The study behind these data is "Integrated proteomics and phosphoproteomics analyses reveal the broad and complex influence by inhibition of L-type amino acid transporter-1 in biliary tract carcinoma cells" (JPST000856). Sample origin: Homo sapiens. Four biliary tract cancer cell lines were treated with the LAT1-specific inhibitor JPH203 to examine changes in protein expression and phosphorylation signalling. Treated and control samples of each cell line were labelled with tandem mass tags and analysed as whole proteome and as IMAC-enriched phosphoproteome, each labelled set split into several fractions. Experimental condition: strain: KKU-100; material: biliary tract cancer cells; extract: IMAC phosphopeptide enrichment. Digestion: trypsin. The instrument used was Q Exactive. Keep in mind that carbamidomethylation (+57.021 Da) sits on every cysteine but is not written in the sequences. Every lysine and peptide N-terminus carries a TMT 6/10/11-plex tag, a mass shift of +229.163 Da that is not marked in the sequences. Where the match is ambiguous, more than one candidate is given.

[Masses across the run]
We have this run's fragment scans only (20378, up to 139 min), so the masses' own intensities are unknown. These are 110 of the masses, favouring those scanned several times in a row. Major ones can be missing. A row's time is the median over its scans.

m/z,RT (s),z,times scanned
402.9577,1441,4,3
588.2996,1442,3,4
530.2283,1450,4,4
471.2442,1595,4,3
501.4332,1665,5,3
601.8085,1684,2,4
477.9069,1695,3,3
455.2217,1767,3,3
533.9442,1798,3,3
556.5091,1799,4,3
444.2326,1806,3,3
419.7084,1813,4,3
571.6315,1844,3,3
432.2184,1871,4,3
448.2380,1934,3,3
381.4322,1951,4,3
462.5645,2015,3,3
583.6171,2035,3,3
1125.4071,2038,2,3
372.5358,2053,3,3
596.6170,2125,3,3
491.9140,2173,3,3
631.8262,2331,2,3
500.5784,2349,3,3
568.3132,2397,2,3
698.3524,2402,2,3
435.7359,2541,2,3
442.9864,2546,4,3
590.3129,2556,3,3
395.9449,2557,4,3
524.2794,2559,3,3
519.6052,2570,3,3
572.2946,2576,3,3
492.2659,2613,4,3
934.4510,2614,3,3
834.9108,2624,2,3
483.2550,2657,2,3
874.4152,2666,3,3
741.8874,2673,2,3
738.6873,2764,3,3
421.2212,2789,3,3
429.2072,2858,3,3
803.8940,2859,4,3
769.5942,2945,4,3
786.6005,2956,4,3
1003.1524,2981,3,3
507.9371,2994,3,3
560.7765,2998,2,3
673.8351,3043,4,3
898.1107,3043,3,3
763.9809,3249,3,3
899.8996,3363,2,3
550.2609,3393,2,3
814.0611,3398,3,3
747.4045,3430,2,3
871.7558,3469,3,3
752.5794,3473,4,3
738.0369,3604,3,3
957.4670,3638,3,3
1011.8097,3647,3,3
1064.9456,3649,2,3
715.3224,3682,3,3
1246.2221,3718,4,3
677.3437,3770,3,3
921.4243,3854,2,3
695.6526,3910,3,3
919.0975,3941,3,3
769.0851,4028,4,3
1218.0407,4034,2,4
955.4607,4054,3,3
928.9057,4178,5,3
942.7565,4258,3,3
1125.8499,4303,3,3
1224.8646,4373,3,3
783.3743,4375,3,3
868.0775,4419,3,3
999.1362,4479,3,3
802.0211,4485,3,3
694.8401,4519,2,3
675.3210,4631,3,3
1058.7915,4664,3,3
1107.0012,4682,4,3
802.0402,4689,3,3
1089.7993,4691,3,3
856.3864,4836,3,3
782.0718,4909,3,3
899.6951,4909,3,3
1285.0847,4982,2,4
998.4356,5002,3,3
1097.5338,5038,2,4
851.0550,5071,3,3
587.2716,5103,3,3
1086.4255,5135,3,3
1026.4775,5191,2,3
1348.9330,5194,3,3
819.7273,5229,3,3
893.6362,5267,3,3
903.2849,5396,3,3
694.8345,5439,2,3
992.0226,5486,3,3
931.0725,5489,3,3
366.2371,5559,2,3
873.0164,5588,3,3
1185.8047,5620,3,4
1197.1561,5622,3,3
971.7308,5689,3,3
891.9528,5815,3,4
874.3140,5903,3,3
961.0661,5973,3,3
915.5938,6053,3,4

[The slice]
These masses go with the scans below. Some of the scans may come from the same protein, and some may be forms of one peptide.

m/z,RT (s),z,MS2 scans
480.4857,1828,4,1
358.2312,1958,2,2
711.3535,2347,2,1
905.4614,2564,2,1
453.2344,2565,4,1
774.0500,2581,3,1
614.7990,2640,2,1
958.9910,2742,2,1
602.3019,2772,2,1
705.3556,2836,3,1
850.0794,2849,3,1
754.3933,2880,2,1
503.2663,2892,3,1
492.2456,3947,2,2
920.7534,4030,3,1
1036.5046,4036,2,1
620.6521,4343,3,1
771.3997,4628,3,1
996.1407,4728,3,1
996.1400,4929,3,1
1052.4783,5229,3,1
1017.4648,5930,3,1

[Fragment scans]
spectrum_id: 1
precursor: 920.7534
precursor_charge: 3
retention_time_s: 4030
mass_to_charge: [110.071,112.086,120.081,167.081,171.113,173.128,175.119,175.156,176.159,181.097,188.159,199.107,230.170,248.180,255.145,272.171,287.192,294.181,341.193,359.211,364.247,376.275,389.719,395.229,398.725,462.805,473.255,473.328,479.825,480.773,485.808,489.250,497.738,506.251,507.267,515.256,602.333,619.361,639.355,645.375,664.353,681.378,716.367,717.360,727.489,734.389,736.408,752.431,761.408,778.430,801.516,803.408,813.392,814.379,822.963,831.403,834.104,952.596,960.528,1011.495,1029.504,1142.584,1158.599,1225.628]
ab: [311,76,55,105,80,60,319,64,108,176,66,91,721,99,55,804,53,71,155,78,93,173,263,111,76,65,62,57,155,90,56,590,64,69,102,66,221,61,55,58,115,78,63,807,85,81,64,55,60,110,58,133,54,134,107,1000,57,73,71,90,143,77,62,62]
Possible sequences: {"GSDIDNPTLTVM[Oxidation]DIS[Phospho]PPSRS[Phospho]PR": 0.85, "GSDIDNPTLT[Phospho]VM[Oxidation]DISPPSRS[Phospho]PR": 0.10}
These differ only in where the modification sits.
Interpreted peaks, taking the likeliest candidate: immonium R-NH3 = 112.086, internal-PT-CO = 171.113, y1 = 175.119, internal-PT-H2O = 181.097, internal-PT = 199.107, whole tag = 230.170, y2-NH3 = 255.145, y2 = 272.171, b1 = 287.192, y3-H3PO4 = 341.193, y7-H3PO4++ = 389.719, b3 = 489.250, b4 = 602.333, y6-H3PO4 = 681.378, b5 = 717.360, y7-H3PO4 = 778.430, a6 = 803.408, b6-H2O = 813.392, b6-NH3 = 814.379, b6 = 831.403, b8-H2O = 1011.495, b8 = 1029.504, b9 = 1142.584, b10-H2O = 1225.628

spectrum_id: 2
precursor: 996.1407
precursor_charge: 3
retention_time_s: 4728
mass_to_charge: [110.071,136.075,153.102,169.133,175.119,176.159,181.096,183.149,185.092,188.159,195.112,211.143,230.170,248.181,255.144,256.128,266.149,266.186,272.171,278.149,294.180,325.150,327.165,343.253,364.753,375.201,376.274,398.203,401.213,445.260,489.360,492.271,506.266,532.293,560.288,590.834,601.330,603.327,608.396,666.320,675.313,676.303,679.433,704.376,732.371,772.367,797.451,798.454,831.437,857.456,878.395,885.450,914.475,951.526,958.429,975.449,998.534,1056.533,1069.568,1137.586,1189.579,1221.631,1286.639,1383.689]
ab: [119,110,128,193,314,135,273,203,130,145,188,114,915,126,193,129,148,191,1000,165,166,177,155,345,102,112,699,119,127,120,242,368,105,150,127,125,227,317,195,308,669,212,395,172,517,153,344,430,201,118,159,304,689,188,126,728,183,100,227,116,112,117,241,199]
Possible sequences: {"TNSAEVT[Phospho]PPVLSVM[Oxidation]GEAT[Phospho]PVSIEPR": 0.98}
Interpreted peaks: y1 = 175.119, whole tag = 230.170, y2-NH3 = 255.144, y2 = 272.171, internal-PPV = 294.180, y3 = 401.213, b2 = 445.260, b3 = 532.293, y5 = 601.330, b4 = 603.327, a5 = 704.376, b5 = 732.371, y7 = 797.451, b6 = 831.437, b7-H3PO4 = 914.475, y9-H3PO4 = 951.526, y11-H3PO4 = 1137.586, y13-H3PO4 = 1383.689

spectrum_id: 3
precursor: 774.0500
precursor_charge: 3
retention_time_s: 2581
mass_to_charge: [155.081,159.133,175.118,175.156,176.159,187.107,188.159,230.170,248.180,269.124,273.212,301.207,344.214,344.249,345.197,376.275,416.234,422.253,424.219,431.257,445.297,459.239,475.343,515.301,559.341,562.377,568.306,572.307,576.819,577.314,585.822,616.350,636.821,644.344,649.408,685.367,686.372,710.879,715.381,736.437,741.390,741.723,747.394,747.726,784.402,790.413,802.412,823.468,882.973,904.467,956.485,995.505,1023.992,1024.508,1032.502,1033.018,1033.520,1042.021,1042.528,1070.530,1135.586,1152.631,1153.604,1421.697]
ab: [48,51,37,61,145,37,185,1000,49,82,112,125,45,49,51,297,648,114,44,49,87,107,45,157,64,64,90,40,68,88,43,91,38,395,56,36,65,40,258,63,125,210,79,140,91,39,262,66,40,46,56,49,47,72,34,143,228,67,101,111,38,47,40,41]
Possible sequences: {"ADVEASPGNPPDRQNS[Phospho]K": 0.99}
Interpreted peaks: internal-PG = 155.081, whole tag = 230.170, internal-PGN = 269.124, a1 = 273.212, b1 = 301.207, y1 = 376.275, b2 = 416.234, y5-H3PO4++ = 422.253, y2-H3PO4 = 445.297, b3 = 515.301, y3-H3PO4 = 559.341, y8-H3PO4++ = 576.819, a4 = 616.350, b4 = 644.344, y11-H3PO4++ = 710.879, b5 = 715.381, parent-H3PO4+++ = 741.390, parent-H3PO4+++ iso1 = 741.723, b6-H2O = 784.402, b6 = 802.412, b8 = 956.485, a9 = 1042.528, b9 = 1070.530, y8-H3PO4 = 1152.631

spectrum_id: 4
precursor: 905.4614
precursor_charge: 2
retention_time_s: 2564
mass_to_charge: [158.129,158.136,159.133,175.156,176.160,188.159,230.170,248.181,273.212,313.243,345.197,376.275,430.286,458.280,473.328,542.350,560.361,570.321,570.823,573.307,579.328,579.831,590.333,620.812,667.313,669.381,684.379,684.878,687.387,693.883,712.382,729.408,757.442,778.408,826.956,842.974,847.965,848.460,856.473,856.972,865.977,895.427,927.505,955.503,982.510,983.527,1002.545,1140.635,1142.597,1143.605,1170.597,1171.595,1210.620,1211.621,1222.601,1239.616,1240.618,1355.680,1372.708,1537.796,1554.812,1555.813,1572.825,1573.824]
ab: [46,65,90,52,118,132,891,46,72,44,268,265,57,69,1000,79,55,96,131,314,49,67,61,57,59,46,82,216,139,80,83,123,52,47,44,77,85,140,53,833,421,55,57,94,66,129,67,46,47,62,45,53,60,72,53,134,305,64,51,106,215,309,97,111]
Possible sequences: {"DLDRPESQS[Phospho]PK": 0.85, "DLDRPES[Phospho]QSPK": 0.10}
These differ only in where the modification sits.
Interpreted peaks, taking the likeliest candidate: whole tag = 230.170, b1 = 345.197, y1 = 376.275, a2 = 430.286, b2 = 458.280, y2 = 473.328, y3-H3PO4 = 542.350, y8-H3PO4++ = 570.321, y8-H3PO4++ iso1 = 570.823, b3 = 573.307, y10-H3PO4++ = 684.379, b4-NH3 = 712.382, b4 = 729.408, y5-H3PO4 = 757.442, parent-H3PO4++ = 856.473, a6 = 927.505, b6 = 955.503, y7-H3PO4 = 983.527, a8 = 1142.597, a8 iso1 = 1143.605, b8 = 1170.597, b8 iso1 = 1171.595, b9-H3PO4 = 1239.616

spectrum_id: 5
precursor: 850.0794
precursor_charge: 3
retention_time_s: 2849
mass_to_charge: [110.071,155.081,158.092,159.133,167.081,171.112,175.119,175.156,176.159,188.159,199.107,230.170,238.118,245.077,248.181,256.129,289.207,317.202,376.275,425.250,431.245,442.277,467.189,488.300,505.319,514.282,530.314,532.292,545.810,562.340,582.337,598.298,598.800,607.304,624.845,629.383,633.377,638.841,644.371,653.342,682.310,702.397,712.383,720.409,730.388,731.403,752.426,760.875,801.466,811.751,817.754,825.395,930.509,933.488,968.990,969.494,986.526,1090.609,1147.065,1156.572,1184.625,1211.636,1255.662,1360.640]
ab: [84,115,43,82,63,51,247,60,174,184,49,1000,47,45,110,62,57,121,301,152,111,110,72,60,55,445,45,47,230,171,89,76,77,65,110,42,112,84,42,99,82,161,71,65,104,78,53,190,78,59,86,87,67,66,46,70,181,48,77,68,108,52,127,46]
Possible sequences: {"SKATEDGEEDEVS[Phospho]AGEK": 0.99}
Interpreted peaks: whole tag = 230.170, a1 = 289.207, b1 = 317.202, y1 = 376.275, b5++ = 488.300, y2 = 505.319, b6++ = 545.810, y3 = 562.340, y4 = 633.377, b8++ = 638.841, y5-H3PO4 = 702.397, b10++ = 760.875, y6-H3PO4 = 801.466, b11++ = 825.395, y7-H3PO4 = 930.509, b6 = 1090.609, y11-H3PO4 = 1360.640

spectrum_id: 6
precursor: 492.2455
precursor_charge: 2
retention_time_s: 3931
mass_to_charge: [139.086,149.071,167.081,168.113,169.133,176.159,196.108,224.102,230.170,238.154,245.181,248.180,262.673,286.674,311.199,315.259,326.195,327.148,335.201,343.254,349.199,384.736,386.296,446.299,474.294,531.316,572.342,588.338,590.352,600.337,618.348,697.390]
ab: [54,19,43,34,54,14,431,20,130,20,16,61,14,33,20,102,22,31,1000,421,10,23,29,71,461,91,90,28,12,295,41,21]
Possible sequences: {"LMGS[Phospho]PVA": 0.99}
Interpreted peaks: whole tag = 230.170, a1 = 315.259, b1 = 343.254, a2 = 446.299, b2 = 474.294, b3 = 531.316, b4-H3PO4 = 600.337, b5-H3PO4 = 697.390

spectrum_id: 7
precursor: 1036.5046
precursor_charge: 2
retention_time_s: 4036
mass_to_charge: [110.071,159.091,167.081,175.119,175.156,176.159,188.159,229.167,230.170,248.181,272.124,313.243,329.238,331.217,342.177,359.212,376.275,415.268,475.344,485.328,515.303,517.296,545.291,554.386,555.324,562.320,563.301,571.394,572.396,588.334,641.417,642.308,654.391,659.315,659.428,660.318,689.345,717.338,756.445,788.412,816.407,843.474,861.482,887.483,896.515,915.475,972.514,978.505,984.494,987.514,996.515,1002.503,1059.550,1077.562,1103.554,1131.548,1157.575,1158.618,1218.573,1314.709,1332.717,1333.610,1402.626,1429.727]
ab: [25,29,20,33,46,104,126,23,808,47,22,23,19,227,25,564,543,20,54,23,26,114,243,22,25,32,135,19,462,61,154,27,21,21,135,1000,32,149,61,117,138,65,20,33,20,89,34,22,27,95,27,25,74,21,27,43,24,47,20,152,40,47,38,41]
Possible sequences: {"EWN[Deamidated]GVVS[Phospho]ESDSPVK": 0.90}
Interpreted peaks: immonium W = 159.091, whole tag = 230.170, internal-N[Deamidated]GV = 272.124, a1 = 331.217, b1 = 359.212, y1 = 376.275, y2 = 475.344, a2 = 517.296, b2 = 545.291, y3-H2O = 554.386, y3 = 572.396, y4-H2O = 641.417, b3-H2O = 642.308, y4 = 659.428, b3 = 660.318, a4 = 689.345, b4 = 717.338, y5-H2O = 756.445, a5 = 788.412, b5 = 816.407, y6-H2O = 843.474, y6 = 861.482, a6 = 887.483, b6 = 915.475, y7-H2O = 972.514, b7-H3PO4 = 984.494, parent-H3PO4++ = 987.514, y8-H3PO4 = 1059.550, y9-H3PO4 = 1158.618, y11-H3PO4 = 1314.709, b11-H3PO4 = 1402.626, y12-H3PO4 = 1429.727

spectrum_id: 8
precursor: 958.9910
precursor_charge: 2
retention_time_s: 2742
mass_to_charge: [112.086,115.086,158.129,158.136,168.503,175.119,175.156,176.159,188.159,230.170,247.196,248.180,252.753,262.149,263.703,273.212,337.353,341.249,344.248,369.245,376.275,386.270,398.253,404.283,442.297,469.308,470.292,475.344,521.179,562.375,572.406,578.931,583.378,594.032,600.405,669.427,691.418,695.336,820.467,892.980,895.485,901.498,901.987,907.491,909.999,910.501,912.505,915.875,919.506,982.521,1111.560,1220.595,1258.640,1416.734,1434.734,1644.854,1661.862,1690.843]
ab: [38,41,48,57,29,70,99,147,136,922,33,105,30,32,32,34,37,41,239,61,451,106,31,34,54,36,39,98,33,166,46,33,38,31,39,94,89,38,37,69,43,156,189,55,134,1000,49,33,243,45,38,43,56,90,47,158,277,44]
Possible sequences: {"RTLS[Phospho]NESEESVK": 0.98}
Interpreted peaks: immonium R-NH3 = 112.086, whole tag = 230.170, y1 = 376.275, b1 = 386.270, b2-H2O = 469.308, b2-NH3 = 470.292, y2 = 475.344, y3 = 562.375, a3 = 572.406, b3-NH3 = 583.378, b3 = 600.405, b4-H3PO4 = 669.427, y4 = 691.418, y5 = 820.467, y6 = 907.491, parent-H3PO4++ = 909.999, b6-H3PO4 = 912.505

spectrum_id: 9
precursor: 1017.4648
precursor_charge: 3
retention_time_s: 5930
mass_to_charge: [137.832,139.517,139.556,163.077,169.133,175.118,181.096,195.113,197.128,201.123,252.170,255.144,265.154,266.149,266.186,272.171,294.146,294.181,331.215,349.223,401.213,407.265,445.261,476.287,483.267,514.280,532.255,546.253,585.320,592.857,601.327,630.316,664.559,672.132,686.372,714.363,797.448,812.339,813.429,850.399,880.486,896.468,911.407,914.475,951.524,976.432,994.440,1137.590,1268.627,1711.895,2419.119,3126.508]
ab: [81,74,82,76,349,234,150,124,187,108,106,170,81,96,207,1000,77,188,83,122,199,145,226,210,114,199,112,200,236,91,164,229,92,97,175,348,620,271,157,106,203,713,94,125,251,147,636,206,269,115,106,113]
Compared with scan 2, the neutral mass is about 63.97 Da heavier. The peaks in common include that scan's b2, y1, y2, y3, y5 and y7.
Possible sequences: {"TNS[Phospho]AEVT[Phospho]PPVLSVMGEAT[Phospho]PVSIEPR": 0.65, "TNS[Phospho]AEVTPPVLS[Phospho]VMGEAT[Phospho]PVSIEPR": 0.35}
These differ only in where the modification sits.
Interpreted peaks, taking the likeliest candidate: internal-PV-CO = 169.133, y1 = 175.118, internal-PP = 195.113, internal-PV = 197.128, internal-LS = 201.123, y2-NH3 = 255.144, y2 = 272.171, internal-PPV = 294.181, b1 = 331.215, y3 = 401.213, internal-PPVL = 407.265, b2 = 445.261, b3-H3PO4 = 514.280, b4-H3PO4 = 585.320, y5 = 601.327, b5-H3PO4 = 714.363, y7 = 797.448, b5 = 812.339, b6-H3PO4 = 813.429, y8-H3PO4 = 880.486, b6 = 911.407, y9-H3PO4 = 951.524, b7-H3PO4 = 994.440, y11-H3PO4 = 1137.590, y12-H3PO4 = 1268.627

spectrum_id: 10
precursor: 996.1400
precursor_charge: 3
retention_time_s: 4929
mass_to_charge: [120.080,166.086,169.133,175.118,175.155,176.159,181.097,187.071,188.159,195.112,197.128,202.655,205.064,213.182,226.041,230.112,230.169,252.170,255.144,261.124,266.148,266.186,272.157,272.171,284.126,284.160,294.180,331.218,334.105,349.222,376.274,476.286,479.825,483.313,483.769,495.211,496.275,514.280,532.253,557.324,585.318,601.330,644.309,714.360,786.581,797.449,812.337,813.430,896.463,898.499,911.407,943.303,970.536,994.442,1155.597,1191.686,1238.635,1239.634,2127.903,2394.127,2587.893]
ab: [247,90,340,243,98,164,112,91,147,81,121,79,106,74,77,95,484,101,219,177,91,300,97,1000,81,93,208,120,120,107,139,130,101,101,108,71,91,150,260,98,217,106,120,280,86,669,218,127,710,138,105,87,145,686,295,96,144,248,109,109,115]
The same precursor as scan 2, but 3 min later. A modification may sit on another residue here, which would move the fragments between the two sites. Shared peaks include that scan's y1, y2, y5 and y7.
Possible sequences: {"TNS[Phospho]AEVT[Phospho]PPVLSVM[Oxidation]GEATPVSIEPR": 0.95}
Interpreted peaks: internal-PV-CO = 169.133, y1 = 175.118, internal-GE = 187.071, internal-PP = 195.112, internal-PV = 197.128, internal-M[Oxidation]G = 205.064, whole tag = 230.169, y2-NH3 = 255.144, internal-PVS-H2O = 266.148, y2 = 272.171, internal-PVS = 284.160, internal-PPV = 294.180, b1 = 331.218, internal-M[Oxidation]GE = 334.105, b3-H3PO4 = 514.280, b4-H3PO4 = 585.318, y5 = 601.330, b5-H3PO4 = 714.360, y7 = 797.449, b5 = 812.337, b6-H3PO4 = 813.430, y8 = 898.499, b6 = 911.407, b7-H3PO4 = 994.442, y11 = 1155.597, y12-CH4SO = 1238.635

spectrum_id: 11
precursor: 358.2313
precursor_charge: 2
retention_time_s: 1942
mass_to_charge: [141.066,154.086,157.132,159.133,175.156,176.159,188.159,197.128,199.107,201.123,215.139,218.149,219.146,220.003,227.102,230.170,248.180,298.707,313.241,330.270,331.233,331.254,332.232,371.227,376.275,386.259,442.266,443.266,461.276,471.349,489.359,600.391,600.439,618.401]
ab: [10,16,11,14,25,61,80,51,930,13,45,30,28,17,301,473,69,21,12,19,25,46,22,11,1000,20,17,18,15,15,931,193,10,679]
Possible sequences: no confident match

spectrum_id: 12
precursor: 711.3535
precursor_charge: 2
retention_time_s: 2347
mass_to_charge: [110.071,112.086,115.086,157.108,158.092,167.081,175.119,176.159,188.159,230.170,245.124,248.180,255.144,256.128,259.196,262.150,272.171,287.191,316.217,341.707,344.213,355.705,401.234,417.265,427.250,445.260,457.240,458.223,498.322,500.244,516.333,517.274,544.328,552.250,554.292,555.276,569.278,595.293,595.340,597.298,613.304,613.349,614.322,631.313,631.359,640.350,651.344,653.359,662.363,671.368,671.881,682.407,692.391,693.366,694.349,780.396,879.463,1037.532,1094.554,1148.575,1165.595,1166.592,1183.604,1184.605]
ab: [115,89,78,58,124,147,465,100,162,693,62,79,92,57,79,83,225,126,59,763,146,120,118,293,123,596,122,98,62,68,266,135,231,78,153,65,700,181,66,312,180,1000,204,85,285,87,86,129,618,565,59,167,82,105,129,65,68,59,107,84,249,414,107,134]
Possible sequences: {"GGTVS[Phospho]PPPGTSR": 0.99}
Interpreted peaks: immonium R-NH3 = 112.086, y1-H2O = 157.108, y1-NH3 = 158.092, y1 = 175.119, whole tag = 230.170, y2-NH3 = 245.124, internal-PGT = 256.128, a1 = 259.196, y2 = 262.150, b1 = 287.191, a2 = 316.217, b2 = 344.213, a3 = 417.265, b3-H2O = 427.250, b3 = 445.260, y5-NH3 = 500.244, a4 = 516.333, y5 = 517.274, b4 = 544.328, y6-NH3 = 597.298, b5-H3PO4 = 613.349, y6 = 614.322, parent-H3PO4++ = 662.363, y7-H2O = 693.366, y7-NH3 = 694.349, y8-H3PO4 = 780.396, y9-H3PO4 = 879.463, y11-H3PO4 = 1037.532

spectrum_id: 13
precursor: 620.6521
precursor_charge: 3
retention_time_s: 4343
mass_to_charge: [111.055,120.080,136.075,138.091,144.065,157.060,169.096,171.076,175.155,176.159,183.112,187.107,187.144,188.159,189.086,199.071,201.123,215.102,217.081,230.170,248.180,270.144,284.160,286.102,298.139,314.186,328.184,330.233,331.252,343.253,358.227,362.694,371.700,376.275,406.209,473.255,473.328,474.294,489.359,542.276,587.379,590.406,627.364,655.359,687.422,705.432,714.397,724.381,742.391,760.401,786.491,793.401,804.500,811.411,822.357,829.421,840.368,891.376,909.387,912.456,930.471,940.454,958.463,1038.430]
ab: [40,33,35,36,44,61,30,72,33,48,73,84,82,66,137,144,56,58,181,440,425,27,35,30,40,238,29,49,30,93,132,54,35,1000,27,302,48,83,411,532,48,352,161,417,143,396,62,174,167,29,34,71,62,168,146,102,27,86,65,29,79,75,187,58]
Possible sequences: {"QDS[Phospho]LSSEVDTLK": 0.99}
Interpreted peaks: internal-LS-H2O = 183.112, internal-VD-CO = 187.107, internal-SE-CO = 189.086, internal-SE-H2O = 199.071, internal-LS = 201.123, internal-VD = 215.102, internal-SE = 217.081, whole tag = 230.170, a1 = 330.233, b1 = 358.227, y1 = 376.275, b2 = 473.255, y2 = 489.359, b3-H3PO4 = 542.276, y3 = 590.406, b4-H3PO4 = 655.359, y4-H2O = 687.422, y4 = 705.432, b5-H3PO4 = 742.391, y5-H2O = 786.491, y5 = 804.500, b5-H2O = 822.357, b6-H3PO4 = 829.421, b5 = 840.368, b6-H2O = 909.387, parent++ = 930.471, b7-H3PO4 = 958.463, b7-H2O = 1038.430

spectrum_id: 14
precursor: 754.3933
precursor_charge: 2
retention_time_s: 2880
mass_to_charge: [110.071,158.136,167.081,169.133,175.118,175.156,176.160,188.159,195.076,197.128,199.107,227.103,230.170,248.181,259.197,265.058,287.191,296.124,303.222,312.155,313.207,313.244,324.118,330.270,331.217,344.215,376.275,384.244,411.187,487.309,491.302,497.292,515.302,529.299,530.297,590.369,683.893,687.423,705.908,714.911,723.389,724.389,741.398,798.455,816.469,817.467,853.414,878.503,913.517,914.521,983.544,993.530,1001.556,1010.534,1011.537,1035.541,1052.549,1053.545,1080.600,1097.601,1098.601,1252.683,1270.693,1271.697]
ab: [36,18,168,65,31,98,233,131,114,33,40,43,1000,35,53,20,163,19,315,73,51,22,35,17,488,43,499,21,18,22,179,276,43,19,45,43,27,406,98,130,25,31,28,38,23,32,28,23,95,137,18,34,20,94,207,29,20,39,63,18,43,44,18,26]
Possible sequences: {"TPS[Phospho]PEPVDK": 0.80, "T[Phospho]PSPEPVDK": 0.15}
These differ only in where the modification sits.
Interpreted peaks, taking the likeliest candidate: whole tag = 230.170, a1 = 303.222, internal-PVD = 312.155, b1 = 331.217, y4++ = 344.215, y1 = 376.275, y2 = 491.302, b3-H3PO4 = 497.292, y3 = 590.369, y4 = 687.423, b5-H3PO4 = 723.389, y5-H2O = 798.455, y5 = 816.469, y6 = 913.517

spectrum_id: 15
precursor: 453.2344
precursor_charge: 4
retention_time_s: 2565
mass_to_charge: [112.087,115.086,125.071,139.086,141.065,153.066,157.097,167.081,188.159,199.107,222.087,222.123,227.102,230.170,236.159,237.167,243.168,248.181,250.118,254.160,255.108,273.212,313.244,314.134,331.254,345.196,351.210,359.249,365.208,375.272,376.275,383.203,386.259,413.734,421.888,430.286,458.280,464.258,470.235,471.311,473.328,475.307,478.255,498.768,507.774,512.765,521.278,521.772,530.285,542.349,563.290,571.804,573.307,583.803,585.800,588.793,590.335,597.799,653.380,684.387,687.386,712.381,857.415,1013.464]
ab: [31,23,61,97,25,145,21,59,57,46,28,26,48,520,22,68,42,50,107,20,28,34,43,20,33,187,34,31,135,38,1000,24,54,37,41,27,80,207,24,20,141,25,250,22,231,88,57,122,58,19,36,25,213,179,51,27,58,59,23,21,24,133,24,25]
The same neutral mass as scan 4, at another charge and at about the same time. The peaks in common include that scan's b1, b2, b3, y1 and y2.
Possible sequences: {"DLDRPESQS[Phospho]PK": 0.95, "DLDRPES[Phospho]QSPK": 0.05}
These differ only in where the modification sits.
Interpreted peaks, taking the likeliest candidate: immonium R-NH3 = 112.087, internal-PE-CO = 199.107, internal-PE = 227.102, whole tag = 230.170, y2++ = 237.167, internal-RP = 254.160, internal-PES = 314.134, b1 = 345.196, y1-NH3 = 359.249, b4++ = 365.208, y1 = 376.275, internal-RPE = 383.203, b5++ = 413.734, a2 = 430.286, b2 = 458.280, internal-RPES = 470.235, y2 = 473.328, b6++ = 478.255, b7-H2O++ = 512.765, b7++ = 521.772, y3-H3PO4 = 542.349, b3 = 573.307, b8++ = 585.800, b4-NH3 = 712.381

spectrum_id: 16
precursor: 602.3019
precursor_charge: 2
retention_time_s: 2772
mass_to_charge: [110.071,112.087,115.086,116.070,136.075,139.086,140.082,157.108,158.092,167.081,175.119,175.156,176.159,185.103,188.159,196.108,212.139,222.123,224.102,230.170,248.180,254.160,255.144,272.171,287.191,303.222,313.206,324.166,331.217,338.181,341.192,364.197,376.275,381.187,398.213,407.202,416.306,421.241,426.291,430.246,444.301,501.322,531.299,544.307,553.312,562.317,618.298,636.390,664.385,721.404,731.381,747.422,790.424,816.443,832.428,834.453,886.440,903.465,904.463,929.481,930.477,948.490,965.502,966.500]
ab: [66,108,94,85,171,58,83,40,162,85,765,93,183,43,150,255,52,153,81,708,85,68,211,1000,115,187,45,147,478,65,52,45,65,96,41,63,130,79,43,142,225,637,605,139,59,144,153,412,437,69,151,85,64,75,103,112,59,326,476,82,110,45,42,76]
Possible sequences: {"TIGYTS[Phospho]PR": 0.98}
Interpreted peaks: immonium R-NH3 = 112.087, immonium Y = 136.075, y1-H2O = 157.108, y1-NH3 = 158.092, y1 = 175.119, whole tag = 230.170, y2-H2O = 254.160, y2-NH3 = 255.144, y2 = 272.171, a1 = 303.222, b1 = 331.217, y3-H3PO4 = 341.192, a2 = 416.306, b2-H2O = 426.291, b2 = 444.301, b3 = 501.322, parent-H3PO4++ = 553.312, a4 = 636.390, b4 = 664.385, b5-H2O = 747.422, b6-H3PO4 = 834.453

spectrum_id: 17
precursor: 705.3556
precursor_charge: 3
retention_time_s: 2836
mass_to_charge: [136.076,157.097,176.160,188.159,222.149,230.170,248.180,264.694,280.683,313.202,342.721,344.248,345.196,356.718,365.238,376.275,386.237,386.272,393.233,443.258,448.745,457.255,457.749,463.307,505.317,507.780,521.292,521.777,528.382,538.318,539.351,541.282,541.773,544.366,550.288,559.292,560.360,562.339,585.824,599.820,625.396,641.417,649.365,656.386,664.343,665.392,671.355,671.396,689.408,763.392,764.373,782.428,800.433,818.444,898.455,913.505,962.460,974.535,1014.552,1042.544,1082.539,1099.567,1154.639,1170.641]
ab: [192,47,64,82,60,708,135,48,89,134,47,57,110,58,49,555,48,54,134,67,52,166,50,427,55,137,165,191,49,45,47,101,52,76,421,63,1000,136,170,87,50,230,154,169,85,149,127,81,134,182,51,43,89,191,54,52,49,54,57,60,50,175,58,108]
Possible sequences: {"RGIS[Phospho]SSNEGVEEPSK": 0.95}
Interpreted peaks: internal-GV = 157.097, b2++ = 222.149, whole tag = 230.170, y3++ = 280.683, b4-H3PO4++ = 313.202, b5-H3PO4++ = 356.718, y1 = 376.275, b1 = 386.272, b7-H3PO4++ = 457.255, y2 = 463.307, b8-H3PO4++ = 521.777, a3 = 528.382, b3-NH3 = 539.351, b9-H3PO4++ = 550.288, y3 = 560.360, b10-H3PO4++ = 599.820, b4-H3PO4 = 625.396, b11-H3PO4++ = 664.343, y4-H2O = 671.396, y4 = 689.408, y5-H2O = 800.433, y5 = 818.444, b7-H3PO4 = 913.505, y7 = 974.535, b8-H3PO4 = 1042.544, b9-H3PO4 = 1099.567

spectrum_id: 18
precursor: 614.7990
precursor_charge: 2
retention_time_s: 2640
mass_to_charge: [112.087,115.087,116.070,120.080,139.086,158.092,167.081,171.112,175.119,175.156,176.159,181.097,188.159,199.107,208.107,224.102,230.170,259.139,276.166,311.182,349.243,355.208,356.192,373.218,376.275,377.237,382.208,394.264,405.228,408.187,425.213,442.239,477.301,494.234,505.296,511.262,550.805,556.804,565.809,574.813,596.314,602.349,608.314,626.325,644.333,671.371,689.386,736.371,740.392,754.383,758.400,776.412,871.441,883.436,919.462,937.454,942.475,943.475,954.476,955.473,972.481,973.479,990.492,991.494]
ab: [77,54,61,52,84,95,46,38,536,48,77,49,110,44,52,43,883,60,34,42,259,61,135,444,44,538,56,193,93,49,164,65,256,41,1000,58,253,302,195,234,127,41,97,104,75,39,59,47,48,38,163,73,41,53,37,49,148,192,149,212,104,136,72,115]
Possible sequences: {"FQPSS[Phospho]PTR": 0.98}
Interpreted peaks: immonium R-NH3 = 112.087, immonium F = 120.080, y1-NH3 = 158.092, internal-PT-CO = 171.112, y1 = 175.119, internal-PT-H2O = 181.097, internal-PT = 199.107, whole tag = 230.170, y2-NH3 = 259.139, y2 = 276.166, a1 = 349.243, y3-H2O = 355.208, y3-NH3 = 356.192, y3 = 373.218, b1 = 377.237, y4-H3PO4 = 442.239, a2 = 477.301, b2 = 505.296, parent-H3PO4++ = 565.809, b3 = 602.349, y6-H3PO4 = 626.325, b4-H2O = 671.371, b4 = 689.386, y7-H3PO4 = 754.383, b5-H3PO4 = 758.400

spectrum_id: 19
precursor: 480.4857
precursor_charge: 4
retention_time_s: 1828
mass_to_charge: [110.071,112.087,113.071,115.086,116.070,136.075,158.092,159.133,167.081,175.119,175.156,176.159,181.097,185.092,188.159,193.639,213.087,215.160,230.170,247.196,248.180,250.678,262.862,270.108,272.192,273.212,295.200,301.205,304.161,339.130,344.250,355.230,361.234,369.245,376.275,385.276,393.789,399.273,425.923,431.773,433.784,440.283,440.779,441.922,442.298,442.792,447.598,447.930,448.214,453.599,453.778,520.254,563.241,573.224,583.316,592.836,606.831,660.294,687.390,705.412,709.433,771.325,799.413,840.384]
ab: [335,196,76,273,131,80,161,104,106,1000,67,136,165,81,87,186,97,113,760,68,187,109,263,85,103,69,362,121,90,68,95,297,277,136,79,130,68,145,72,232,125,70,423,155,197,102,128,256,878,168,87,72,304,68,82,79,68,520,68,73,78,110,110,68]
Possible sequences: {"RAKS[Phospho]PT[Phospho]PDGSER": 0.99}
Interpreted peaks: immonium R-NH3 = 112.087, y1-NH3 = 158.092, y1 = 175.119, b1++ = 193.639, whole tag = 230.170, internal-PDG = 270.108, b3+++ = 272.192, y2 = 304.161, b3-NH3++ = 399.273, b2-NH3 = 440.283, b4-H3PO4++ = 442.298, y4 = 448.214, y5 = 563.241, y6 = 660.294, y8-H3PO4 = 840.384

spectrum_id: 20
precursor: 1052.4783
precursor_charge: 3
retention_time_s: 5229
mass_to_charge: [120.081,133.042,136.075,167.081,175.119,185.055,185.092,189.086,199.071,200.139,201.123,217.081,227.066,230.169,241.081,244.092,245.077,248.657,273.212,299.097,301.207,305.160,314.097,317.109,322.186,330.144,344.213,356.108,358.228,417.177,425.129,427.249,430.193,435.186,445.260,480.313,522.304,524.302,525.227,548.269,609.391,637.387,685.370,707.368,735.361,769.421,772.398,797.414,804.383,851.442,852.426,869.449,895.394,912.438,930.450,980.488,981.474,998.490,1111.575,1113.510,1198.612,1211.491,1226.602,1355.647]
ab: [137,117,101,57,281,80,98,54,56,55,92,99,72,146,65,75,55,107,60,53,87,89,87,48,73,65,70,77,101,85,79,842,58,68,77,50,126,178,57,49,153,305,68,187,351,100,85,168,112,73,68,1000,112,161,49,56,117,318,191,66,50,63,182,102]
Possible sequences: unassigned

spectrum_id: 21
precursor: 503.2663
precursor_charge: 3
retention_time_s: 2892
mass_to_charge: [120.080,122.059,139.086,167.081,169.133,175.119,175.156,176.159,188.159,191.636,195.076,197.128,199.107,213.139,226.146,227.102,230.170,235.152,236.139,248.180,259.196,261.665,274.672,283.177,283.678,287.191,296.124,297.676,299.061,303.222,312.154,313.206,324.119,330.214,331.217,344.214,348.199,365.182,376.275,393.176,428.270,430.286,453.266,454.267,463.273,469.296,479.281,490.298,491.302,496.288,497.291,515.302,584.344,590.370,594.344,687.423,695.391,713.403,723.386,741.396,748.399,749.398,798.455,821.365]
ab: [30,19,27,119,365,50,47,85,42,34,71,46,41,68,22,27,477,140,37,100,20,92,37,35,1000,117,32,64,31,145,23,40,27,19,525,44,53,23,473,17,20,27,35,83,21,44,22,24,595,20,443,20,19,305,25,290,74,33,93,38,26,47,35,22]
Possible sequences: {"TPS[Phospho]PEPVDK": 0.99}
Interpreted peaks: internal-PV-CO = 169.133, internal-PV = 197.128, internal-PE-CO = 199.107, internal-PE = 227.102, whole tag = 230.170, a1 = 303.222, internal-PVD = 312.154, b1 = 331.217, y4++ = 344.214, y1 = 376.275, b2 = 428.270, y2 = 491.302, b3-H3PO4 = 497.291, y3 = 590.370, b4-H3PO4 = 594.344, y4 = 687.423, b5-H3PO4 = 723.386, y5-H2O = 798.455, b5 = 821.365

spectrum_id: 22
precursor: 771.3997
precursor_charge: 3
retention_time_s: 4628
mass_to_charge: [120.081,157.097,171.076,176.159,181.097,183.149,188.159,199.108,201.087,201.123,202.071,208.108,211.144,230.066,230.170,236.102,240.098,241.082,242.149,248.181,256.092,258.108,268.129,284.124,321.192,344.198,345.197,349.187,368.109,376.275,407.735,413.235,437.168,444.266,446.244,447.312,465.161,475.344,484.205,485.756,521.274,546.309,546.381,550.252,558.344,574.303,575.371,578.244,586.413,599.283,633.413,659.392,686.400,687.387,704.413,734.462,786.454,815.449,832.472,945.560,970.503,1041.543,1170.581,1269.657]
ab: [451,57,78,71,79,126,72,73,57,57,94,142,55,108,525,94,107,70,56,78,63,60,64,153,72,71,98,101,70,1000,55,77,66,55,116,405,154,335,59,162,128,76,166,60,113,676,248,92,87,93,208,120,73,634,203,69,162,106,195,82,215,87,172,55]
Possible sequences: {"DTQIVS[Phospho]DAEVIQEQAK": 0.99}
Interpreted peaks: internal-AE = 201.087, whole tag = 230.170, internal-QE-H2O = 240.098, internal-QI = 242.149, internal-QE = 258.108, y4-NH3++ = 344.198, b1 = 345.197, y1 = 376.275, y5-H2O++ = 407.735, b2 = 446.244, y2 = 447.312, a3 = 546.309, y3-NH3 = 558.344, b3 = 574.303, y3 = 575.371, a4 = 659.392, y4-H2O = 686.400, b4 = 687.387, y4 = 704.413, b5 = 786.454, y5-NH3 = 815.449, y5 = 832.472, y6 = 945.560, b7-H3PO4 = 970.503, b8-H3PO4 = 1041.543, b9-H3PO4 = 1170.581, b10-H3PO4 = 1269.657

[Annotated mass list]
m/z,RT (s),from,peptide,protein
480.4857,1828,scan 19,RAKS[Phospho]PT[Phospho]PDGSER,YTHDC1
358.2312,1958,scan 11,no label,-
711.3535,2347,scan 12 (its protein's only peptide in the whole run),GGTVS[Phospho]PPPGTSR,MAP3K11 (rests on one peptide)
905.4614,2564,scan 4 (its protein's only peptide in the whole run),DLDRPESQS[Phospho]PK (site uncertain),GTF3C2 (rests on one peptide)
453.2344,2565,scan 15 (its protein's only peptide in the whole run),DLDRPESQS[Phospho]PK (site uncertain),GTF3C2 (rests on one peptide)
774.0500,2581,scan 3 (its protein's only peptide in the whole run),ADVEASPGNPPDRQNS[Phospho]K,TMEM51 (rests on one peptide)
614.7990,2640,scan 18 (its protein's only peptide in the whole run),FQPSS[Phospho]PTR,GTF3C2 (rests on one peptide)
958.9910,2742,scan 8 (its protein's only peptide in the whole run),RTLS[Phospho]NESEESVK,KDM2B (rests on one peptide)
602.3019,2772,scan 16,TIGYTS[Phospho]PR,KMT2E
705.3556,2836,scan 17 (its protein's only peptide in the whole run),RGIS[Phospho]SSNEGVEEPSK,CDKN2AIP (rests on one peptide)
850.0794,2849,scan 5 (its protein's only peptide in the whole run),SKATEDGEEDEVS[Phospho]AGEK,FANCD2 (rests on one peptide)
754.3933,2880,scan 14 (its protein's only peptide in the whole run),TPS[Phospho]PEPVDK (site uncertain),NISCH (rests on one peptide)
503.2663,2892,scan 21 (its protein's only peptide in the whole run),TPS[Phospho]PEPVDK,NISCH (rests on one peptide)
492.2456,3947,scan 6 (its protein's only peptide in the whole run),LMGS[Phospho]PVA,RSRC1 (rests on one peptide)
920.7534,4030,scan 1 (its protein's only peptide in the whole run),GSDIDNPTLTVM[Oxidation]DIS[Phospho]PPSRS[Phospho]PR (site uncertain),MAP3K2 (rests on one peptide)
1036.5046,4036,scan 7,EWN[Deamidated]GVVS[Phospho]ESDSPVK,LIG1
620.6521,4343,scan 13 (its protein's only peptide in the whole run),QDS[Phospho]LSSEVDTLK,GOLGA3 (rests on one peptide)
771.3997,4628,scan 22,DTQIVS[Phospho]DAEVIQEQAK,KMT2E
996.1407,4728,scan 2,TNSAEVT[Phospho]PPVLSVM[Oxidation]GEAT[Phospho]PVSIEPR,MIDEAS
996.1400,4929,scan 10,TNS[Phospho]AEVT[Phospho]PPVLSVM[Oxidation]GEATPVSIEPR,MIDEAS
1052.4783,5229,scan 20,no label,-
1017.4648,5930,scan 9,TNS[Phospho]AEVT[Phospho]PPVLSVMGEAT[Phospho]PVSIEPR (site uncertain),MIDEAS

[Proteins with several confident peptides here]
- Scans 4, 15 and 18: 2 peptides of General transcription factor 3C polypeptide 2 (GTF3C2, Q8WUA4). These scans cover residues 159-169 and 889-896 of its 911 residues.
- Scans 16 and 22: 2 peptides of Inactive histone-lysine N-methyltransferase 2E (KMT2E, Q8IZD2). These scans cover residues 618-633 and 997-1004 of its 1858 residues.